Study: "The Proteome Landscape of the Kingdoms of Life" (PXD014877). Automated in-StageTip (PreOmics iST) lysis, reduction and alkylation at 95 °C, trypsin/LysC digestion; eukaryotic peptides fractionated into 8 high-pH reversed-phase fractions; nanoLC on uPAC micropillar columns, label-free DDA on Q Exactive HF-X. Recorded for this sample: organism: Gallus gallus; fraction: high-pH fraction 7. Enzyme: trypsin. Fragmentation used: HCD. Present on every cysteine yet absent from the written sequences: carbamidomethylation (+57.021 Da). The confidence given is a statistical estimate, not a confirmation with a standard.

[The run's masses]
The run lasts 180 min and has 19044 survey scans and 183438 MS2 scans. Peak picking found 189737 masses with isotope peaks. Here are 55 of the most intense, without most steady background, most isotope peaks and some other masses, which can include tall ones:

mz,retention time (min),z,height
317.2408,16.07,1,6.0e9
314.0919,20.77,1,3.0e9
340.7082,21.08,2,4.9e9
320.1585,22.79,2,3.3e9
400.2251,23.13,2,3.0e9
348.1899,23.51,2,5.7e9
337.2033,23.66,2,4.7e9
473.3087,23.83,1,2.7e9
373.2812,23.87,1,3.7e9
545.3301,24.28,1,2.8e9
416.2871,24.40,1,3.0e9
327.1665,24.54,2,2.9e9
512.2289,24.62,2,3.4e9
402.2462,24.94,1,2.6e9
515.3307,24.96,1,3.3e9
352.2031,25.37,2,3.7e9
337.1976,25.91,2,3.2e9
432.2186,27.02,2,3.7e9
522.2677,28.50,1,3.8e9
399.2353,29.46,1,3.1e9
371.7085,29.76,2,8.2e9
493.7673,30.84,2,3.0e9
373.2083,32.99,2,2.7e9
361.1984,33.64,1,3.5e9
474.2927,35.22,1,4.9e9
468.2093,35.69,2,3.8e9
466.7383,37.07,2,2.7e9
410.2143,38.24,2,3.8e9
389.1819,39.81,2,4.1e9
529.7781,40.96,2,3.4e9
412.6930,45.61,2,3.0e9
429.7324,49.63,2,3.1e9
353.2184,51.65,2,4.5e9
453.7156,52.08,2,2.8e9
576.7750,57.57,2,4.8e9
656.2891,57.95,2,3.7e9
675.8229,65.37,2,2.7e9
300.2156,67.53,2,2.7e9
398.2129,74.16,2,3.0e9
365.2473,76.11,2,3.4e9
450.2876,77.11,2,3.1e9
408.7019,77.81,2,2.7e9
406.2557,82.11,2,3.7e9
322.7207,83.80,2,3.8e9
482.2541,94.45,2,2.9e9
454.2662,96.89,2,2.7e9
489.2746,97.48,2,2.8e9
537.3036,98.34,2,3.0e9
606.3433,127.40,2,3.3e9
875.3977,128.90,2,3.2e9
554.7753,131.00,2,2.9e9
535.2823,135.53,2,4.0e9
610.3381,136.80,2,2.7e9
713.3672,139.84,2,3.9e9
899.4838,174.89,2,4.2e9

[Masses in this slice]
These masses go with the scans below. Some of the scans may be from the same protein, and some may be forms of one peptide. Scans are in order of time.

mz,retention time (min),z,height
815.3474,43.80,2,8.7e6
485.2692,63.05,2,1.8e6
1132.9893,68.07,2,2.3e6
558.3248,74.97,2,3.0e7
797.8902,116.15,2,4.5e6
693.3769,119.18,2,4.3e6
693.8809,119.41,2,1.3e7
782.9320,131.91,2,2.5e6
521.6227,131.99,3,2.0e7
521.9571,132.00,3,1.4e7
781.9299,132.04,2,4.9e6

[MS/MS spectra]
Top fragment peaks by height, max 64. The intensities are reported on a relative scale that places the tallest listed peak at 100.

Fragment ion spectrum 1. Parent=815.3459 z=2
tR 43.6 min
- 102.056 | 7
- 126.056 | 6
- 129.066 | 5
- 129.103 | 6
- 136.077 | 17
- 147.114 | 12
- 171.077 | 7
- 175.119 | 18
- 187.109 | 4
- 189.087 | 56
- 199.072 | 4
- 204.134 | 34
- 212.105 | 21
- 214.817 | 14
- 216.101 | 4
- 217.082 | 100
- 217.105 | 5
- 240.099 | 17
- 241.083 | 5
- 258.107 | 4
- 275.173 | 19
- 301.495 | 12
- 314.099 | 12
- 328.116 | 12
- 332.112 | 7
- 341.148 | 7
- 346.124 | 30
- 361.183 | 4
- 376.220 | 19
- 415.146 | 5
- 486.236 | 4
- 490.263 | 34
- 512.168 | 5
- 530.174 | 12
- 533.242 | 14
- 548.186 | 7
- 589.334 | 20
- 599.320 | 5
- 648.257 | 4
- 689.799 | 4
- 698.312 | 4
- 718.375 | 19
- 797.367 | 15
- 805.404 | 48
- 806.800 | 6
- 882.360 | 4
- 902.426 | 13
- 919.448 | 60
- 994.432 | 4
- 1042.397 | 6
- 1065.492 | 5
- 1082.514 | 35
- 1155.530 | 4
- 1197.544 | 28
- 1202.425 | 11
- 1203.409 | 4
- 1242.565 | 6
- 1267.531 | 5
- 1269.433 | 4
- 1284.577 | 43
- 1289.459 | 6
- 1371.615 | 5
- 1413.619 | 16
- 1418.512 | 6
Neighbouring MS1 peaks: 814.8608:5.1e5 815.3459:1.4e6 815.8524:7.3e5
Assignment: SEESDYNSEVNTAGK
Probability correct: 99%
Peaks accounted for:
- 102.056 | 7 (imm(E))
- 126.056 | 6 (unassigned)
- 129.066 | 5 (internal AG)
- 129.103 | 6 (y1-H2O)
- 136.077 | 17 (imm(Y))
- 147.114 | 12 (y1)
- 171.077 | 7 (unassigned)
- 175.119 | 18 (unassigned)
- 187.109 | 4 (y2-NH3)
- 189.087 | 56 (a2)
- 199.072 | 4 (b2-H2O)
- 204.134 | 34 (y2)
- 212.105 | 21 (unassigned)
- 214.817 | 14 (unassigned)
- 216.101 | 4 (internal NT)
- 217.082 | 100 (b2)
- 217.105 | 5 (unassigned)
- 240.099 | 17 (unassigned)
- 241.083 | 5 (unassigned)
- 258.107 | 4 (unassigned)
- 275.173 | 19 (y3)
- 301.495 | 12 (unassigned)
- 314.099 | 12 (internal ESD-H2O)
- 328.116 | 12 (b3-H2O)
- 332.112 | 7 (internal ESD)
- 341.148 | 7 (unassigned)
- 346.124 | 30 (b3)
- 361.183 | 4 (unassigned)
- 376.220 | 19 (y4)
- 415.146 | 5 (b4-H2O)
- 486.236 | 4 (unassigned)
- 490.263 | 34 (y5)
- 512.168 | 5 (unassigned)
- 530.174 | 12 (b5-H2O)
- 533.242 | 14 (y10-NH3²⁺)
- 548.186 | 7 (b5)
- 589.334 | 20 (y6)
- 599.320 | 5 (unassigned)
- 648.257 | 4 (unassigned)
- 689.799 | 4 (unassigned)
- 698.312 | 4 (y13-H2O²⁺)
- 718.375 | 19 (y7)
- 797.367 | 15 (unassigned)
- 805.404 | 48 (y8)
- 806.800 | 6 (unassigned)
- 882.360 | 4 (unassigned)
- 902.426 | 13 (y9-NH3)
- 919.448 | 60 (y9)
- 994.432 | 4 (unassigned)
- 1042.397 | 6 (unassigned)
- 1065.492 | 5 (y10-NH3)
- 1082.514 | 35 (y10)
- 1155.530 | 4 (unassigned)
- 1197.544 | 28 (y11)
- 1202.425 | 11 (unassigned)
- 1203.409 | 4 (unassigned)
- 1242.565 | 6 (unassigned)
- 1267.531 | 5 (unassigned)
- 1269.433 | 4 (unassigned)
- 1284.577 | 43 (y12)
- 1289.459 | 6 (unassigned)
- 1371.615 | 5 (unassigned)
- 1413.619 | 16 (y13)
- 1418.512 | 6 (unassigned)

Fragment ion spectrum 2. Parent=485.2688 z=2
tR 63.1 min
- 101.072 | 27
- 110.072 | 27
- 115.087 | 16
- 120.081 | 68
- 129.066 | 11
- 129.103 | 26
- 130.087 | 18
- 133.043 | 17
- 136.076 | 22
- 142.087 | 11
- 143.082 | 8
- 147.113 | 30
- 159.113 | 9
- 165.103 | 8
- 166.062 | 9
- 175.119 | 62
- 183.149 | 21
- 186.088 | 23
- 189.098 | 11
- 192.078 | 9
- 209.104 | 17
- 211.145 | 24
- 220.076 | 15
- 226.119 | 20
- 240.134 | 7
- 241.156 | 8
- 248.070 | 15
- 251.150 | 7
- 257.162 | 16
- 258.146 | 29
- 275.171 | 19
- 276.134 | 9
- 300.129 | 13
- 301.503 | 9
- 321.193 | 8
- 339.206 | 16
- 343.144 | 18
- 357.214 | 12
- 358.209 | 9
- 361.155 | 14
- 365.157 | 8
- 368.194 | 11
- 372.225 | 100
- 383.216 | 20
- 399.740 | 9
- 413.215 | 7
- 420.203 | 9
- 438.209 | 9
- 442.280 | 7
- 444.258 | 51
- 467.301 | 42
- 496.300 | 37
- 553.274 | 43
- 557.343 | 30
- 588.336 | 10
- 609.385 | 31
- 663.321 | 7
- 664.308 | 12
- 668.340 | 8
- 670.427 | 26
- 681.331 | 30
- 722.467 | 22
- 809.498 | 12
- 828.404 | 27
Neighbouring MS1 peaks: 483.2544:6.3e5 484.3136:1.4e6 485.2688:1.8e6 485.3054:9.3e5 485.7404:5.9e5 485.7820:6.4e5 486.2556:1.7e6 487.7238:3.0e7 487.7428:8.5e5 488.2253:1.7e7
Assignment: CSLLLHAR
Probability correct: 99%
Peaks accounted for:
- 101.072 | 27 (unassigned)
- 110.072 | 27 (imm(H))
- 115.087 | 16 (unassigned)
- 120.081 | 68 (unassigned)
- 129.066 | 11 (unassigned)
- 129.103 | 26 (unassigned)
- 130.087 | 18 (unassigned)
- 133.043 | 17 (a1)
- 136.076 | 22 (unassigned)
- 142.087 | 11 (unassigned)
- 143.082 | 8 (unassigned)
- 147.113 | 30 (unassigned)
- 159.113 | 9 (unassigned)
- 165.103 | 8 (unassigned)
- 166.062 | 9 (unassigned)
- 175.119 | 62 (y1)
- 183.149 | 21 (unassigned)
- 186.088 | 23 (unassigned)
- 189.098 | 11 (unassigned)
- 192.078 | 9 (unassigned)
- 209.104 | 17 (unassigned)
- 211.145 | 24 (unassigned)
- 220.076 | 15 (a2)
- 226.119 | 20 (unassigned)
- 240.134 | 7 (unassigned)
- 241.156 | 8 (unassigned)
- 248.070 | 15 (b2)
- 251.150 | 7 (unassigned)
- 257.162 | 16 (unassigned)
- 258.146 | 29 (unassigned)
- 275.171 | 19 (unassigned)
- 276.134 | 9 (unassigned)
- 300.129 | 13 (unassigned)
- 301.503 | 9 (unassigned)
- 321.193 | 8 (unassigned)
- 339.206 | 16 (unassigned)
- 343.144 | 18 (b3-H2O)
- 357.214 | 12 (unassigned)
- 358.209 | 9 (unassigned)
- 361.155 | 14 (b3)
- 365.157 | 8 (unassigned)
- 368.194 | 11 (unassigned)
- 372.225 | 100 (unassigned)
- 383.216 | 20 (y3)
- 399.740 | 9 (unassigned)
- 413.215 | 7 (unassigned)
- 420.203 | 9 (unassigned)
- 438.209 | 9 (unassigned)
- 442.280 | 7 (unassigned)
- 444.258 | 51 (unassigned)
- 467.301 | 42 (unassigned)
- 496.300 | 37 (y4)
- 553.274 | 43 (unassigned)
- 557.343 | 30 (unassigned)
- 588.336 | 10 (unassigned)
- 609.385 | 31 (y5)
- 663.321 | 7 (unassigned)
- 664.308 | 12 (unassigned)
- 668.340 | 8 (unassigned)
- 670.427 | 26 (unassigned)
- 681.331 | 30 (unassigned)
- 722.467 | 22 (y6)
- 809.498 | 12 (y7)
- 828.404 | 27 (unassigned)

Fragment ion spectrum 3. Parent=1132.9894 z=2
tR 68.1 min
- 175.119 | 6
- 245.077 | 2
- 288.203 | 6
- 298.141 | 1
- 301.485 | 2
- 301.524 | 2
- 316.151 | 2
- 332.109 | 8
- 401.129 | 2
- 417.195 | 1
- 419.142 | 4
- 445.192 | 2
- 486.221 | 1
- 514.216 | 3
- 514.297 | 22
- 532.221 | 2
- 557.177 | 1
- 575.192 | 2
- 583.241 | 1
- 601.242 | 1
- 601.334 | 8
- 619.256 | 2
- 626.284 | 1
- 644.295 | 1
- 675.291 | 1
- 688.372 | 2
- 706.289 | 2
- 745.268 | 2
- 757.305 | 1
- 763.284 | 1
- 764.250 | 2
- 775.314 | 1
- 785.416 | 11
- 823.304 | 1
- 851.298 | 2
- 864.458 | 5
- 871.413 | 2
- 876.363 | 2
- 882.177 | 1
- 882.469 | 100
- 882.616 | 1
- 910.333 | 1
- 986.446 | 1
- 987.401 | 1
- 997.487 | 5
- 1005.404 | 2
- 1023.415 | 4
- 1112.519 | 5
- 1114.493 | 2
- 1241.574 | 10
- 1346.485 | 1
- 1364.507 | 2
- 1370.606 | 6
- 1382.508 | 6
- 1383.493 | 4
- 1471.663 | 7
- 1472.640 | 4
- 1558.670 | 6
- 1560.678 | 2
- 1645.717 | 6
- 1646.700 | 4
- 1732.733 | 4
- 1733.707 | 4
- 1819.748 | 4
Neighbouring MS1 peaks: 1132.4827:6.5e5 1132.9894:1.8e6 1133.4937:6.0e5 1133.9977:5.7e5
Assignment: ISDESSSSTEEDDPPSSPELR via the M+1 peak
Probability correct: 99%
Peaks accounted for:
- 175.119 | 6 (y1)
- 245.077 | 2 (internal DE)
- 288.203 | 6 (y2)
- 298.141 | 1 (b3-H2O)
- 301.485 | 2 (unassigned)
- 301.524 | 2 (unassigned)
- 316.151 | 2 (b3)
- 332.109 | 8 (internal SDE)
- 401.129 | 2 (unassigned)
- 417.195 | 1 (a4)
- 419.142 | 4 (internal SDES)
- 445.192 | 2 (b4)
- 486.221 | 1 (unassigned)
- 514.216 | 3 (b5-H2O)
- 514.297 | 22 (y4)
- 532.221 | 2 (b5)
- 557.177 | 1 (unassigned)
- 575.192 | 2 (unassigned)
- 583.241 | 1 (unassigned)
- 601.242 | 1 (b6-H2O)
- 601.334 | 8 (y5)
- 619.256 | 2 (b6)
- 626.284 | 1 (unassigned)
- 644.295 | 1 (unassigned)
- 675.291 | 1 (unassigned)
- 688.372 | 2 (y6)
- 706.289 | 2 (b7)
- 745.268 | 2 (unassigned)
- 757.305 | 1 (unassigned)
- 763.284 | 1 (unassigned)
- 764.250 | 2 (unassigned)
- 775.314 | 1 (b8-H2O)
- 785.416 | 11 (y7)
- 823.304 | 1 (unassigned)
- 851.298 | 2 (unassigned)
- 864.458 | 5 (y8-H2O)
- 871.413 | 2 (unassigned)
- 876.363 | 2 (b9-H2O)
- 882.177 | 1 (unassigned)
- 882.469 | 100 (y8)
- 882.616 | 1 (unassigned)
- 910.333 | 1 (unassigned)
- 986.446 | 1 (unassigned)
- 987.401 | 1 (unassigned)
- 997.487 | 5 (y9)
- 1005.404 | 2 (b10-H2O)
- 1023.415 | 4 (b10)
- 1112.519 | 5 (y10)
- 1114.493 | 2 (unassigned)
- 1241.574 | 10 (y11)
- 1346.485 | 1 (unassigned)
- 1364.507 | 2 (b13-H2O)
- 1370.606 | 6 (y12)
- 1382.508 | 6 (b13)
- 1383.493 | 4 (unassigned)
- 1471.663 | 7 (y13)
- 1472.640 | 4 (unassigned)
- 1558.670 | 6 (y14)
- 1560.678 | 2 (unassigned)
- 1645.717 | 6 (y15)
- 1646.700 | 4 (unassigned)
- 1732.733 | 4 (y16)
- 1733.707 | 4 (unassigned)
- 1819.748 | 4 (unassigned)

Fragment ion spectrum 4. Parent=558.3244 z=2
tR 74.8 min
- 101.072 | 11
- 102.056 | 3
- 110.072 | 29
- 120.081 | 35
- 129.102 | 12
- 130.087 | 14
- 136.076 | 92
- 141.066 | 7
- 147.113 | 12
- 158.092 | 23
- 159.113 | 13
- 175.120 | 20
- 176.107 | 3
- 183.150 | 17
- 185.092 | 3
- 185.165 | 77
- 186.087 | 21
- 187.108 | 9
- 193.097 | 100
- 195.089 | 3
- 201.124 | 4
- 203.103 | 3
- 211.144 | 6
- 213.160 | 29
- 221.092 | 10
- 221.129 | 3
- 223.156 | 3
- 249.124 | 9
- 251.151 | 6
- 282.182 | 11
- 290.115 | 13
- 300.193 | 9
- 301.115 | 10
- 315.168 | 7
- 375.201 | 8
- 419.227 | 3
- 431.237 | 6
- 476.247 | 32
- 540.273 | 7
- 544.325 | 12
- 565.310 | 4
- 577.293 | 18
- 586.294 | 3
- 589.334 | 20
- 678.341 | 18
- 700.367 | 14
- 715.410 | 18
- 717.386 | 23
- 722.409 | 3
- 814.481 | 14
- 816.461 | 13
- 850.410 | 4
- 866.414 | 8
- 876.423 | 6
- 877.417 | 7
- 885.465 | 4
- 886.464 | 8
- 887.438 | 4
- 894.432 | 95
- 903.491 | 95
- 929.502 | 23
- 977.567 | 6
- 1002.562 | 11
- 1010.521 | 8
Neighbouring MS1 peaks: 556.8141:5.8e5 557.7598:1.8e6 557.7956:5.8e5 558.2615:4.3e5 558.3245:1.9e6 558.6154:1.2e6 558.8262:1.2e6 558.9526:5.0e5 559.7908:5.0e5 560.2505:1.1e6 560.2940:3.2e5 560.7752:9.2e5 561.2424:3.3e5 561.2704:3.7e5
Assignment: IVSVQLGNGTK
Probability correct: 99%
Peaks accounted for:
- 101.072 | 11 (imm(Q))
- 102.056 | 3 (unassigned)
- 110.072 | 29 (unassigned)
- 120.081 | 35 (unassigned)
- 129.102 | 12 (y1-H2O)
- 130.087 | 14 (y1-NH3)
- 136.076 | 92 (unassigned)
- 141.066 | 7 (unassigned)
- 147.113 | 12 (y1)
- 158.092 | 23 (unassigned)
- 159.113 | 13 (unassigned)
- 175.120 | 20 (unassigned)
- 176.107 | 3 (unassigned)
- 183.150 | 17 (unassigned)
- 185.092 | 3 (unassigned)
- 185.165 | 77 (a2)
- 186.087 | 21 (unassigned)
- 187.108 | 9 (unassigned)
- 193.097 | 100 (unassigned)
- 195.089 | 3 (unassigned)
- 201.124 | 4 (unassigned)
- 203.103 | 3 (unassigned)
- 211.144 | 6 (unassigned)
- 213.160 | 29 (b2)
- 221.092 | 10 (unassigned)
- 221.129 | 3 (unassigned)
- 223.156 | 3 (unassigned)
- 249.124 | 9 (unassigned)
- 251.151 | 6 (unassigned)
- 282.182 | 11 (b3-H2O)
- 290.115 | 13 (unassigned)
- 300.193 | 9 (b3)
- 301.115 | 10 (unassigned)
- 315.168 | 7 (internal SVQ)
- 375.201 | 8 (unassigned)
- 419.227 | 3 (y4)
- 431.237 | 6 (unassigned)
- 476.247 | 32 (y5)
- 540.273 | 7 (unassigned)
- 544.325 | 12 (unassigned)
- 565.310 | 4 (unassigned)
- 577.293 | 18 (unassigned)
- 586.294 | 3 (unassigned)
- 589.334 | 20 (y6)
- 678.341 | 18 (unassigned)
- 700.367 | 14 (y7-NH3)
- 715.410 | 18 (unassigned)
- 717.386 | 23 (y7)
- 722.409 | 3 (unassigned)
- 814.481 | 14 (unassigned)
- 816.461 | 13 (y8)
- 850.410 | 4 (unassigned)
- 866.414 | 8 (unassigned)
- 876.423 | 6 (unassigned)
- 877.417 | 7 (unassigned)
- 885.465 | 4 (unassigned)
- 886.464 | 8 (y9-NH3)
- 887.438 | 4 (unassigned)
- 894.432 | 95 (unassigned)
- 903.491 | 95 (y9)
- 929.502 | 23 (unassigned)
- 977.567 | 6 (unassigned)
- 1002.562 | 11 (y10)
- 1010.521 | 8 (unassigned)

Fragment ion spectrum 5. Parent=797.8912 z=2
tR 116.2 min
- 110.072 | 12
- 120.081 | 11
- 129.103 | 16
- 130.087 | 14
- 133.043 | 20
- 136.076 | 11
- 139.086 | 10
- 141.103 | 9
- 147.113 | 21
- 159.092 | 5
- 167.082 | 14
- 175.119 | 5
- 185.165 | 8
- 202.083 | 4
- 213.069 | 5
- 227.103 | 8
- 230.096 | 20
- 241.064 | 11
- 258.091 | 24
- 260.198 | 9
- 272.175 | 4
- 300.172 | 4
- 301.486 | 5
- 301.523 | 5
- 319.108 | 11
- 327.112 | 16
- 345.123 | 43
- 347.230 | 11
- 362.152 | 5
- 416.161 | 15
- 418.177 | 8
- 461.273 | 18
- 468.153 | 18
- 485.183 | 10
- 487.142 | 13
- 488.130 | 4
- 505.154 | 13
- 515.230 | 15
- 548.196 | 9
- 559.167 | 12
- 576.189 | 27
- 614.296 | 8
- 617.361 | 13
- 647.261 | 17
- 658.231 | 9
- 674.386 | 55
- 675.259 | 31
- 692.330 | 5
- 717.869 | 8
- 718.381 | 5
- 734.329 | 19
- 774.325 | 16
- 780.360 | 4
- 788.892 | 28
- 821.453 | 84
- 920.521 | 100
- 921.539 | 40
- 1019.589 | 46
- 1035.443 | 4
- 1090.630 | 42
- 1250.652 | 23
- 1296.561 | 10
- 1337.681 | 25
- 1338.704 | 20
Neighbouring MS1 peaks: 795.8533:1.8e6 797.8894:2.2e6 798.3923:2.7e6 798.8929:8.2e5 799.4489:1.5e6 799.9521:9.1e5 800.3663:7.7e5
Assignment: CPSCAVVFGGVNSIK
Probability correct: 99%
Peaks accounted for:
- 110.072 | 12 (unassigned)
- 120.081 | 11 (imm(F))
- 129.103 | 16 (y1-H2O)
- 130.087 | 14 (y1-NH3)
- 133.043 | 20 (a1)
- 136.076 | 11 (unassigned)
- 139.086 | 10 (unassigned)
- 141.103 | 9 (unassigned)
- 147.113 | 21 (y1)
- 159.092 | 5 (unassigned)
- 167.082 | 14 (unassigned)
- 175.119 | 5 (unassigned)
- 185.165 | 8 (unassigned)
- 202.083 | 4 (internal NS)
- 213.069 | 5 (unassigned)
- 227.103 | 8 (unassigned)
- 230.096 | 20 (a2)
- 241.064 | 11 (unassigned)
- 258.091 | 24 (b2)
- 260.198 | 9 (y2)
- 272.175 | 4 (unassigned)
- 300.172 | 4 (unassigned)
- 301.486 | 5 (unassigned)
- 301.523 | 5 (unassigned)
- 319.108 | 11 (internal SCA)
- 327.112 | 16 (b3-H2O)
- 345.123 | 43 (b3)
- 347.230 | 11 (y3)
- 362.152 | 5 (unassigned)
- 416.161 | 15 (internal PSCA)
- 418.177 | 8 (internal SCAV)
- 461.273 | 18 (y4)
- 468.153 | 18 (unassigned)
- 485.183 | 10 (unassigned)
- 487.142 | 13 (b4-H2O)
- 488.130 | 4 (unassigned)
- 505.154 | 13 (b4)
- 515.230 | 15 (internal PSCAV)
- 548.196 | 9 (a5)
- 559.167 | 12 (unassigned)
- 576.189 | 27 (b5)
- 614.296 | 8 (internal PSCAVV)
- 617.361 | 13 (y6)
- 647.261 | 17 (a6)
- 658.231 | 9 (unassigned)
- 674.386 | 55 (y7)
- 675.259 | 31 (b6)
- 692.330 | 5 (unassigned)
- 717.869 | 8 (y14²⁺)
- 718.381 | 5 (unassigned)
- 734.329 | 19 (unassigned)
- 774.325 | 16 (b7)
- 780.360 | 4 (unassigned)
- 788.892 | 28 (precursor-H2O²⁺)
- 821.453 | 84 (y8)
- 920.521 | 100 (y9)
- 921.539 | 40 (unassigned)
- 1019.589 | 46 (y10)
- 1035.443 | 4 (b10)
- 1090.630 | 42 (y11)
- 1250.652 | 23 (y12)
- 1296.561 | 10 (unassigned)
- 1337.681 | 25 (y13)
- 1338.704 | 20 (unassigned)

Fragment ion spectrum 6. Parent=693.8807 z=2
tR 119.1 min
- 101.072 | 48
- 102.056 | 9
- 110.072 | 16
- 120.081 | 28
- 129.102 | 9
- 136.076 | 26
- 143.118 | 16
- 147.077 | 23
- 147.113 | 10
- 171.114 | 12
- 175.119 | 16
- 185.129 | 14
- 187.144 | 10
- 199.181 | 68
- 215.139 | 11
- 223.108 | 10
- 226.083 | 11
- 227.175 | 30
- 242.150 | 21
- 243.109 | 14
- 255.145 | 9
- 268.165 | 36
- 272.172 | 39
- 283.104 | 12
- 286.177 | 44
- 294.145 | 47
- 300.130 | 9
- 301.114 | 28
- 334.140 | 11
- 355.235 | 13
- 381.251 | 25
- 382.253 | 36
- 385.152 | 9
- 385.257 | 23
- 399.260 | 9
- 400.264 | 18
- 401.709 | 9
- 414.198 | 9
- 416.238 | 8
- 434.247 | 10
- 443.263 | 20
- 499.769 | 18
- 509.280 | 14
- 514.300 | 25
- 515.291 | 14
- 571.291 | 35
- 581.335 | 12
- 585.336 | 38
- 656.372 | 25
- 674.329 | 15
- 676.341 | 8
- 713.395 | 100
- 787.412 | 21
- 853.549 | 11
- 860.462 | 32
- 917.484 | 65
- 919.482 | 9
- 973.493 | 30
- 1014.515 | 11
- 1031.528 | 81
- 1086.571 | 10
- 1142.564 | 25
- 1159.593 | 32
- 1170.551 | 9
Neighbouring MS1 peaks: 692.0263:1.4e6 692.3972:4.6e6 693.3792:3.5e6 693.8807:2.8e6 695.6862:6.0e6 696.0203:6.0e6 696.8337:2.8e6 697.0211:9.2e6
Assignment: LLQNGFGAAELPR via the M+1 peak
Probability correct: 99%
Peaks accounted for:
- 101.072 | 48 (imm(Q))
- 102.056 | 9 (imm(E))
- 110.072 | 16 (unassigned)
- 120.081 | 28 (imm(F))
- 129.102 | 9 (unassigned)
- 136.076 | 26 (unassigned)
- 143.118 | 16 (unassigned)
- 147.077 | 23 (unassigned)
- 147.113 | 10 (unassigned)
- 171.114 | 12 (unassigned)
- 175.119 | 16 (y1)
- 185.129 | 14 (unassigned)
- 187.144 | 10 (unassigned)
- 199.181 | 68 (a2)
- 215.139 | 11 (unassigned)
- 223.108 | 10 (unassigned)
- 226.083 | 11 (unassigned)
- 227.175 | 30 (b2)
- 242.150 | 21 (internal LQ)
- 243.109 | 14 (internal QN)
- 255.145 | 9 (y2-NH3)
- 268.165 | 36 (unassigned)
- 272.172 | 39 (y2)
- 283.104 | 12 (unassigned)
- 286.177 | 44 (unassigned)
- 294.145 | 47 (unassigned)
- 300.130 | 9 (internal QNG)
- 301.114 | 28 (unassigned)
- 334.140 | 11 (unassigned)
- 355.235 | 13 (b3)
- 381.251 | 25 (unassigned)
- 382.253 | 36 (unassigned)
- 385.152 | 9 (unassigned)
- 385.257 | 23 (y3)
- 399.260 | 9 (unassigned)
- 400.264 | 18 (unassigned)
- 401.709 | 9 (unassigned)
- 414.198 | 9 (unassigned)
- 416.238 | 8 (unassigned)
- 434.247 | 10 (unassigned)
- 443.263 | 20 (unassigned)
- 499.769 | 18 (unassigned)
- 509.280 | 14 (unassigned)
- 514.300 | 25 (y4)
- 515.291 | 14 (unassigned)
- 571.291 | 35 (y11-H2O²⁺)
- 581.335 | 12 (unassigned)
- 585.336 | 38 (y5)
- 656.372 | 25 (y6)
- 674.329 | 15 (unassigned)
- 676.341 | 8 (unassigned)
- 713.395 | 100 (y7)
- 787.412 | 21 (unassigned)
- 853.549 | 11 (unassigned)
- 860.462 | 32 (y8)
- 917.484 | 65 (y9)
- 919.482 | 9 (unassigned)
- 973.493 | 30 (unassigned)
- 1014.515 | 11 (unassigned)
- 1031.528 | 81 (y10)
- 1086.571 | 10 (unassigned)
- 1142.564 | 25 (y11-NH3)
- 1159.593 | 32 (y11)
- 1170.551 | 9 (unassigned)

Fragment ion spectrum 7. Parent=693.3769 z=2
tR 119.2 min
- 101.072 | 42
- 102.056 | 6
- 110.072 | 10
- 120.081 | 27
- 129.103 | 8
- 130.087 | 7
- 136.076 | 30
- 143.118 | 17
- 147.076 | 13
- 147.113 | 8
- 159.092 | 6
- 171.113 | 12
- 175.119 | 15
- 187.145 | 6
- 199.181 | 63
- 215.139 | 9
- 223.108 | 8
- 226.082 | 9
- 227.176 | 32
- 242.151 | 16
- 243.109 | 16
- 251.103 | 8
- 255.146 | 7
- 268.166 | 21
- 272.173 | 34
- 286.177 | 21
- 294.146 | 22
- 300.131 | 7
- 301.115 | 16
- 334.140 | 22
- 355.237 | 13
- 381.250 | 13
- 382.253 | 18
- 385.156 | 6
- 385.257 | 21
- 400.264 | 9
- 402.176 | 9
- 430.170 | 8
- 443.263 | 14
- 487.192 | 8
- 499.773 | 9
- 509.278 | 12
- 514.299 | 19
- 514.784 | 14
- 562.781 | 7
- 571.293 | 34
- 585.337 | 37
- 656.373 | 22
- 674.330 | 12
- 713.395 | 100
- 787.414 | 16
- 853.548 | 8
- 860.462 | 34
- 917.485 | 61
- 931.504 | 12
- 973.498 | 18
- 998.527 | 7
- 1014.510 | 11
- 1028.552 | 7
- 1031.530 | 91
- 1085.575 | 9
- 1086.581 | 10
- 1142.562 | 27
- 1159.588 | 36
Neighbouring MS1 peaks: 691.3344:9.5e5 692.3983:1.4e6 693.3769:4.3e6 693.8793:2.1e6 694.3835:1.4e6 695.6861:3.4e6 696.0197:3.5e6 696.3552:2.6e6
Assignment: LLQNGFGAAELPR
Probability correct: 90%
Peaks accounted for:
- 101.072 | 42 (imm(Q))
- 102.056 | 6 (imm(E))
- 110.072 | 10 (unassigned)
- 120.081 | 27 (imm(F))
- 129.103 | 8 (unassigned)
- 130.087 | 7 (unassigned)
- 136.076 | 30 (unassigned)
- 143.118 | 17 (unassigned)
- 147.076 | 13 (unassigned)
- 147.113 | 8 (unassigned)
- 159.092 | 6 (unassigned)
- 171.113 | 12 (unassigned)
- 175.119 | 15 (y1)
- 187.145 | 6 (unassigned)
- 199.181 | 63 (a2)
- 215.139 | 9 (unassigned)
- 223.108 | 8 (unassigned)
- 226.082 | 9 (unassigned)
- 227.176 | 32 (b2)
- 242.151 | 16 (internal LQ)
- 243.109 | 16 (internal QN)
- 251.103 | 8 (unassigned)
- 255.146 | 7 (y2-NH3)
- 268.166 | 21 (unassigned)
- 272.173 | 34 (y2)
- 286.177 | 21 (unassigned)
- 294.146 | 22 (unassigned)
- 300.131 | 7 (internal QNG)
- 301.115 | 16 (unassigned)
- 334.140 | 22 (unassigned)
- 355.237 | 13 (b3)
- 381.250 | 13 (unassigned)
- 382.253 | 18 (unassigned)
- 385.156 | 6 (unassigned)
- 385.257 | 21 (y3)
- 400.264 | 9 (unassigned)
- 402.176 | 9 (unassigned)
- 430.170 | 8 (unassigned)
- 443.263 | 14 (unassigned)
- 487.192 | 8 (unassigned)
- 499.773 | 9 (unassigned)
- 509.278 | 12 (b5-NH3)
- 514.299 | 19 (y4)
- 514.784 | 14 (unassigned)
- 562.781 | 7 (unassigned)
- 571.293 | 34 (y11-H2O²⁺)
- 585.337 | 37 (y5)
- 656.373 | 22 (y6)
- 674.330 | 12 (unassigned)
- 713.395 | 100 (y7)
- 787.414 | 16 (unassigned)
- 853.548 | 8 (unassigned)
- 860.462 | 34 (y8)
- 917.485 | 61 (y9)
- 931.504 | 12 (unassigned)
- 973.498 | 18 (unassigned)
- 998.527 | 7 (unassigned)
- 1014.510 | 11 (y10-NH3)
- 1028.552 | 7 (unassigned)
- 1031.530 | 91 (y10)
- 1085.575 | 9 (unassigned)
- 1086.581 | 10 (unassigned)
- 1142.562 | 27 (y11-NH3)
- 1159.588 | 36 (y11)

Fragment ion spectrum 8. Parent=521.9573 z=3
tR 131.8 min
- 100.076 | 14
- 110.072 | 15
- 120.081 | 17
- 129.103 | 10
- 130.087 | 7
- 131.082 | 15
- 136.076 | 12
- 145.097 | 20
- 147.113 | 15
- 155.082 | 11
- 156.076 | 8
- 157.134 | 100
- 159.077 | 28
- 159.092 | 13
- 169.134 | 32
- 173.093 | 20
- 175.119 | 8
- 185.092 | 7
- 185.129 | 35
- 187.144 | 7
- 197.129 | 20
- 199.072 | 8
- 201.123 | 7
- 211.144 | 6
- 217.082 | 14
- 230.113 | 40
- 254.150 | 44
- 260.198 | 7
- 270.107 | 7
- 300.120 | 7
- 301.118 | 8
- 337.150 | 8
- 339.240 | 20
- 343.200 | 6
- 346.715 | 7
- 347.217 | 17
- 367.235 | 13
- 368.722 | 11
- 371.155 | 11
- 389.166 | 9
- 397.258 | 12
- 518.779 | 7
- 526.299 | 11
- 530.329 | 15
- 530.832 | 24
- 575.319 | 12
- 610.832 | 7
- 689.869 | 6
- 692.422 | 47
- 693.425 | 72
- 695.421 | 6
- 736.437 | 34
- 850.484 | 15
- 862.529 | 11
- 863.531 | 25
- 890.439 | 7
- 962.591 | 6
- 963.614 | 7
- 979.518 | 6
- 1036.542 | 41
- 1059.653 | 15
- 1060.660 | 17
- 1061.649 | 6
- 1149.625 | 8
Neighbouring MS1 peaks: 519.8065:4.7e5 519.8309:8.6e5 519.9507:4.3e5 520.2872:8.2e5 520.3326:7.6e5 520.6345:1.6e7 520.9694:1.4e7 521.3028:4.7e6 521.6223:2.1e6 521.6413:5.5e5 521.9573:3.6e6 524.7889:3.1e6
Assignment: ALSAALGENPLEHLK via the M+1 peak
Probability correct: 99%
Peaks accounted for:
- 100.076 | 14 (unassigned)
- 110.072 | 15 (imm(H))
- 120.081 | 17 (unassigned)
- 129.103 | 10 (y1-H2O)
- 130.087 | 7 (y1-NH3)
- 131.082 | 15 (unassigned)
- 136.076 | 12 (unassigned)
- 145.097 | 20 (unassigned)
- 147.113 | 15 (y1)
- 155.082 | 11 (unassigned)
- 156.076 | 8 (unassigned)
- 157.134 | 100 (a2)
- 159.077 | 28 (unassigned)
- 159.092 | 13 (unassigned)
- 169.134 | 32 (unassigned)
- 173.093 | 20 (unassigned)
- 175.119 | 8 (unassigned)
- 185.092 | 7 (unassigned)
- 185.129 | 35 (b2)
- 187.144 | 7 (unassigned)
- 197.129 | 20 (unassigned)
- 199.072 | 8 (unassigned)
- 201.123 | 7 (unassigned)
- 211.144 | 6 (unassigned)
- 217.082 | 14 (unassigned)
- 230.113 | 40 (internal SAA)
- 254.150 | 44 (b3-H2O)
- 260.198 | 7 (y2)
- 270.107 | 7 (unassigned)
- 300.120 | 7 (unassigned)
- 301.118 | 8 (internal GEN)
- 337.150 | 8 (unassigned)
- 339.240 | 20 (unassigned)
- 343.200 | 6 (b4)
- 346.715 | 7 (unassigned)
- 347.217 | 17 (unassigned)
- 367.235 | 13 (unassigned)
- 368.722 | 11 (y6²⁺)
- 371.155 | 11 (unassigned)
- 389.166 | 9 (unassigned)
- 397.258 | 12 (y3)
- 518.779 | 7 (y9²⁺)
- 526.299 | 11 (y4)
- 530.329 | 15 (unassigned)
- 530.832 | 24 (unassigned)
- 575.319 | 12 (y10²⁺)
- 610.832 | 7 (y11²⁺)
- 689.869 | 6 (y13²⁺)
- 692.422 | 47 (unassigned)
- 693.425 | 72 (unassigned)
- 695.421 | 6 (unassigned)
- 736.437 | 34 (y6)
- 850.484 | 15 (y7)
- 862.529 | 11 (unassigned)
- 863.531 | 25 (unassigned)
- 890.439 | 7 (unassigned)
- 962.591 | 6 (unassigned)
- 963.614 | 7 (unassigned)
- 979.518 | 6 (y8)
- 1036.542 | 41 (y9)
- 1059.653 | 15 (unassigned)
- 1060.660 | 17 (unassigned)
- 1061.649 | 6 (unassigned)
- 1149.625 | 8 (y10)

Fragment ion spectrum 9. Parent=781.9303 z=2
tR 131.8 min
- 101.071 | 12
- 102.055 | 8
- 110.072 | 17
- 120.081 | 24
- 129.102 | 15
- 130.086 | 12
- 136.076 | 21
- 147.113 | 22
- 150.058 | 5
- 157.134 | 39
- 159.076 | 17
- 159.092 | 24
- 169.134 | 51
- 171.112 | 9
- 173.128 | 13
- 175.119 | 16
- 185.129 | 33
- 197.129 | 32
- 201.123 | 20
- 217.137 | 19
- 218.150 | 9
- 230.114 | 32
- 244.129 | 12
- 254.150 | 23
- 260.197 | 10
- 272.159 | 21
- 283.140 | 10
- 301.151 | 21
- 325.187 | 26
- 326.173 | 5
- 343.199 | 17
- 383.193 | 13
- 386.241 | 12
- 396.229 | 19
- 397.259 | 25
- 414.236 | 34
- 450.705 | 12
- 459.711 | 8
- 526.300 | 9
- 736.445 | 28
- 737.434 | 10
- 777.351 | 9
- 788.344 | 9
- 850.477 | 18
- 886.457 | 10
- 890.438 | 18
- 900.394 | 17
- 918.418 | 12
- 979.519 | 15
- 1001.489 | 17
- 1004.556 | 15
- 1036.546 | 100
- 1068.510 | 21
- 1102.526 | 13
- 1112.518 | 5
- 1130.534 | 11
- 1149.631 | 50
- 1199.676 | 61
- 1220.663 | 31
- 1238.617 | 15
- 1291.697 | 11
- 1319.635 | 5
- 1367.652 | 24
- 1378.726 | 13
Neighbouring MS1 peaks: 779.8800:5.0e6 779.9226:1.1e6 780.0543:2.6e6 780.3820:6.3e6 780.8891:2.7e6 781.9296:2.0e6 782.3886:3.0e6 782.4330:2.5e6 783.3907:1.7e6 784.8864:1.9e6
Assignment: ALSAALGENPLEHLK
Probability correct: 99%
Peaks accounted for:
- 101.071 | 12 (unassigned)
- 102.055 | 8 (imm(E))
- 110.072 | 17 (imm(H))
- 120.081 | 24 (unassigned)
- 129.102 | 15 (y1-H2O)
- 130.086 | 12 (y1-NH3)
- 136.076 | 21 (unassigned)
- 147.113 | 22 (y1)
- 150.058 | 5 (unassigned)
- 157.134 | 39 (a2)
- 159.076 | 17 (internal SA)
- 159.092 | 24 (unassigned)
- 169.134 | 51 (unassigned)
- 171.112 | 9 (internal LG)
- 173.128 | 13 (internal LS-CO)
- 175.119 | 16 (unassigned)
- 185.129 | 33 (b2)
- 197.129 | 32 (unassigned)
- 201.123 | 20 (internal LS)
- 217.137 | 19 (unassigned)
- 218.150 | 9 (unassigned)
- 230.114 | 32 (internal SAA)
- 244.129 | 12 (unassigned)
- 254.150 | 23 (b3-H2O)
- 260.197 | 10 (y2)
- 272.159 | 21 (b3)
- 283.140 | 10 (unassigned)
- 301.151 | 21 (unassigned)
- 325.187 | 26 (b4-H2O)
- 326.173 | 5 (unassigned)
- 343.199 | 17 (b4)
- 383.193 | 13 (unassigned)
- 386.241 | 12 (a5)
- 396.229 | 19 (b5-H2O)
- 397.259 | 25 (y3)
- 414.236 | 34 (b5)
- 450.705 | 12 (unassigned)
- 459.711 | 8 (unassigned)
- 526.300 | 9 (y4)
- 736.445 | 28 (y6)
- 737.434 | 10 (unassigned)
- 777.351 | 9 (unassigned)
- 788.344 | 9 (unassigned)
- 850.477 | 18 (y7)
- 886.457 | 10 (unassigned)
- 890.438 | 18 (unassigned)
- 900.394 | 17 (unassigned)
- 918.418 | 12 (unassigned)
- 979.519 | 15 (y8)
- 1001.489 | 17 (unassigned)
- 1004.556 | 15 (unassigned)
- 1036.546 | 100 (y9)
- 1068.510 | 21 (unassigned)
- 1102.526 | 13 (unassigned)
- 1112.518 | 5 (unassigned)
- 1130.534 | 11 (unassigned)
- 1149.631 | 50 (y10)
- 1199.676 | 61 (unassigned)
- 1220.663 | 31 (y11)
- 1238.617 | 15 (unassigned)
- 1291.697 | 11 (y12)
- 1319.635 | 5 (unassigned)
- 1367.652 | 24 (unassigned)
- 1378.726 | 13 (y13)

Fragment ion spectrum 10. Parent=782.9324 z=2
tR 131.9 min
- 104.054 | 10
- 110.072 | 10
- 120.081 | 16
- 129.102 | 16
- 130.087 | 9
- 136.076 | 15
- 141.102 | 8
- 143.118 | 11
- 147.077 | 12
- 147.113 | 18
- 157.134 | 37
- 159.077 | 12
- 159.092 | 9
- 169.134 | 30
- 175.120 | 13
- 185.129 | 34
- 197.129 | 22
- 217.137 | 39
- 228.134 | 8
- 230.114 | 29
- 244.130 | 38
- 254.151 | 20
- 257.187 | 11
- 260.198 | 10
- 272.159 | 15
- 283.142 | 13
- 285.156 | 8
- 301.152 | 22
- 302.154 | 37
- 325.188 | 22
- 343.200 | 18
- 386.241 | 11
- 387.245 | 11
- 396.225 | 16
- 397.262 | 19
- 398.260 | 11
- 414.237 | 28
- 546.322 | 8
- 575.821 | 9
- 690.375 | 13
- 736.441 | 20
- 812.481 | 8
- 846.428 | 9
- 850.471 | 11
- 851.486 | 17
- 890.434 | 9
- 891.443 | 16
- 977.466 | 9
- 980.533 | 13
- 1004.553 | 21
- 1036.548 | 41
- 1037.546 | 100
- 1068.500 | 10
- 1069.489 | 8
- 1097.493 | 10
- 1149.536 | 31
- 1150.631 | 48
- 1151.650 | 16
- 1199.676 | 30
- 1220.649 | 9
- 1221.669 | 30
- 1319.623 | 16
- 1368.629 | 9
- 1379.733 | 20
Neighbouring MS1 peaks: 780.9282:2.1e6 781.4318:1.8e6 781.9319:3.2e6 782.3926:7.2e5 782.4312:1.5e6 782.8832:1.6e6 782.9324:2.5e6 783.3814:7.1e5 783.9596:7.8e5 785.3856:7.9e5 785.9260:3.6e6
Assignment: ALSAALGENPLEHLK via the M+2 peak
Probability correct: 50%
Runners-up: ALSAALGEN(+0.98)PLEHLK via the M+1 peak, 45%
Peaks accounted for (first sequence):
- 104.054 | 10 (unassigned)
- 110.072 | 10 (imm(H))
- 120.081 | 16 (unassigned)
- 129.102 | 16 (y1-H2O)
- 130.087 | 9 (y1-NH3)
- 136.076 | 15 (unassigned)
- 141.102 | 8 (unassigned)
- 143.118 | 11 (unassigned)
- 147.077 | 12 (unassigned)
- 147.113 | 18 (y1)
- 157.134 | 37 (a2)
- 159.077 | 12 (unassigned)
- 159.092 | 9 (unassigned)
- 169.134 | 30 (unassigned)
- 175.120 | 13 (unassigned)
- 185.129 | 34 (b2)
- 197.129 | 22 (unassigned)
- 217.137 | 39 (unassigned)
- 228.134 | 8 (unassigned)
- 230.114 | 29 (internal SAA)
- 244.130 | 38 (unassigned)
- 254.151 | 20 (b3-H2O)
- 257.187 | 11 (unassigned)
- 260.198 | 10 (y2)
- 272.159 | 15 (b3)
- 283.142 | 13 (unassigned)
- 285.156 | 8 (unassigned)
- 301.152 | 22 (unassigned)
- 302.154 | 37 (unassigned)
- 325.188 | 22 (b4-H2O)
- 343.200 | 18 (b4)
- 386.241 | 11 (a5)
- 387.245 | 11 (unassigned)
- 396.225 | 16 (b5-H2O)
- 397.262 | 19 (y3)
- 398.260 | 11 (unassigned)
- 414.237 | 28 (b5)
- 546.322 | 8 (unassigned)
- 575.821 | 9 (unassigned)
- 690.375 | 13 (unassigned)
- 736.441 | 20 (y6)
- 812.481 | 8 (unassigned)
- 846.428 | 9 (unassigned)
- 850.471 | 11 (y7)
- 851.486 | 17 (unassigned)
- 890.434 | 9 (unassigned)
- 891.443 | 16 (unassigned)
- 977.466 | 9 (unassigned)
- 980.533 | 13 (unassigned)
- 1004.553 | 21 (unassigned)
- 1036.548 | 41 (y9)
- 1037.546 | 100 (b11)
- 1068.500 | 10 (unassigned)
- 1069.489 | 8 (unassigned)
- 1097.493 | 10 (unassigned)
- 1149.536 | 31 (unassigned)
- 1150.631 | 48 (unassigned)
- 1151.650 | 16 (unassigned)
- 1199.676 | 30 (unassigned)
- 1220.649 | 9 (y11)
- 1221.669 | 30 (unassigned)
- 1319.623 | 16 (unassigned)
- 1368.629 | 9 (unassigned)
- 1379.733 | 20 (unassigned)

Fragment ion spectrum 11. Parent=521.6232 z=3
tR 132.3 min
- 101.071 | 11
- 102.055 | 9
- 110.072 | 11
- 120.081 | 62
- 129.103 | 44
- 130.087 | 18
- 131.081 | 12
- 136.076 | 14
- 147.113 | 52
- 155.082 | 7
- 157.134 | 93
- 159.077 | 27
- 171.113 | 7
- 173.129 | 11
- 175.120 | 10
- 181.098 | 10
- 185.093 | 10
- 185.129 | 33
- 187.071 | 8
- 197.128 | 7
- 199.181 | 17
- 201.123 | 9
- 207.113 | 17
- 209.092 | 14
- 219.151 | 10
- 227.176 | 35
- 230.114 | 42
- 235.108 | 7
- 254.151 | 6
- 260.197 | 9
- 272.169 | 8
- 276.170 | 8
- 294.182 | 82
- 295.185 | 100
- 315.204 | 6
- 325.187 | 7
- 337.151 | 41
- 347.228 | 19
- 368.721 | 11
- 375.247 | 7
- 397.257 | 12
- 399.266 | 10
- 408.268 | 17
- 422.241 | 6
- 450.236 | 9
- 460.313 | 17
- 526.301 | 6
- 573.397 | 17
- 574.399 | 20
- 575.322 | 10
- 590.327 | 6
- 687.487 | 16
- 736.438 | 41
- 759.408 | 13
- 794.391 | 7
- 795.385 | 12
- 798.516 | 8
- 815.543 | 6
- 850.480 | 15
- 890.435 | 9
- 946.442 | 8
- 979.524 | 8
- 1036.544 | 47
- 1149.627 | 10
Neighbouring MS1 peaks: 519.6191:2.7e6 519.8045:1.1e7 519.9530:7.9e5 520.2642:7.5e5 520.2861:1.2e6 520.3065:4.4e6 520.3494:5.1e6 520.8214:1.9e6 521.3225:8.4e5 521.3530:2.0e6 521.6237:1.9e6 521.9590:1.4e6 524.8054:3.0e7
The same neutral mass as scan 9, at another charge and at about the same time. Recurring here: scan 9's y2, y3, y4, y6, y7, y8, y9 and y10.
Assignment: ALSAALGENPLEHLK
Probability correct: 99%
Peaks accounted for:
- 101.071 | 11 (unassigned)
- 102.055 | 9 (imm(E))
- 110.072 | 11 (imm(H))
- 120.081 | 62 (unassigned)
- 129.103 | 44 (y1-H2O)
- 130.087 | 18 (y1-NH3)
- 131.081 | 12 (unassigned)
- 136.076 | 14 (unassigned)
- 147.113 | 52 (y1)
- 155.082 | 7 (unassigned)
- 157.134 | 93 (a2)
- 159.077 | 27 (unassigned)
- 171.113 | 7 (unassigned)
- 173.129 | 11 (unassigned)
- 175.120 | 10 (unassigned)
- 181.098 | 10 (unassigned)
- 185.093 | 10 (unassigned)
- 185.129 | 33 (b2)
- 187.071 | 8 (unassigned)
- 197.128 | 7 (unassigned)
- 199.181 | 17 (unassigned)
- 201.123 | 9 (unassigned)
- 207.113 | 17 (unassigned)
- 209.092 | 14 (unassigned)
- 219.151 | 10 (unassigned)
- 227.176 | 35 (unassigned)
- 230.114 | 42 (internal SAA)
- 235.108 | 7 (unassigned)
- 254.151 | 6 (b3-H2O)
- 260.197 | 9 (y2)
- 272.169 | 8 (unassigned)
- 276.170 | 8 (unassigned)
- 294.182 | 82 (unassigned)
- 295.185 | 100 (unassigned)
- 315.204 | 6 (unassigned)
- 325.187 | 7 (b4-H2O)
- 337.151 | 41 (unassigned)
- 347.228 | 19 (unassigned)
- 368.721 | 11 (y6²⁺)
- 375.247 | 7 (unassigned)
- 397.257 | 12 (y3)
- 399.266 | 10 (unassigned)
- 408.268 | 17 (unassigned)
- 422.241 | 6 (unassigned)
- 450.236 | 9 (unassigned)
- 460.313 | 17 (unassigned)
- 526.301 | 6 (y4)
- 573.397 | 17 (unassigned)
- 574.399 | 20 (unassigned)
- 575.322 | 10 (y10²⁺)
- 590.327 | 6 (internal PLEHL)
- 687.487 | 16 (unassigned)
- 736.438 | 41 (y6)
- 759.408 | 13 (unassigned)
- 794.391 | 7 (unassigned)
- 795.385 | 12 (unassigned)
- 798.516 | 8 (unassigned)
- 815.543 | 6 (unassigned)
- 850.480 | 15 (y7)
- 890.435 | 9 (unassigned)
- 946.442 | 8 (unassigned)
- 979.524 | 8 (y8)
- 1036.544 | 47 (y9)
- 1149.627 | 10 (y10)

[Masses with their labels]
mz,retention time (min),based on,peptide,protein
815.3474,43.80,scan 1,SEESDYNSEVNTAGK,VEZT
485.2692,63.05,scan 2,CSLLLHAR,ZNF687 (or a close relative)
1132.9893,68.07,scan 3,ISDESSSSTEEDDPPSSPELR via the M+1 peak,ZNF687
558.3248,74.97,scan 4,IVSVQLGNGTK,ZNF687
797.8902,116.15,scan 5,CPSCAVVFGGVNSIK,ZNF687
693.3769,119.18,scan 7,LLQNGFGAAELPR,ZNF687
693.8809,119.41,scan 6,LLQNGFGAAELPR via the M+1 peak,ZNF687
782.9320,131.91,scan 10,ALSAALGENPLEHLK via the M+2 peak (uncertain),ZNF687
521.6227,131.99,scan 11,ALSAALGENPLEHLK,ZNF687
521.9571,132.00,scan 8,ALSAALGENPLEHLK via the M+1 peak,ZNF687
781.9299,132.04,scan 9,ALSAALGENPLEHLK,ZNF687

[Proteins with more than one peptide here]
- Scans 2, 3, 4, 5, 6, 7, 8, 9, 10 and 11: 6 peptides of Zinc finger protein 687 (ZNF687, A0A8V1ALB3). These scans cover residues 90-102, 231-245, 431-441, 627-634, 805-819 and 951-971 of its 1257 residues. 1 of the peptides could also come from a close relative.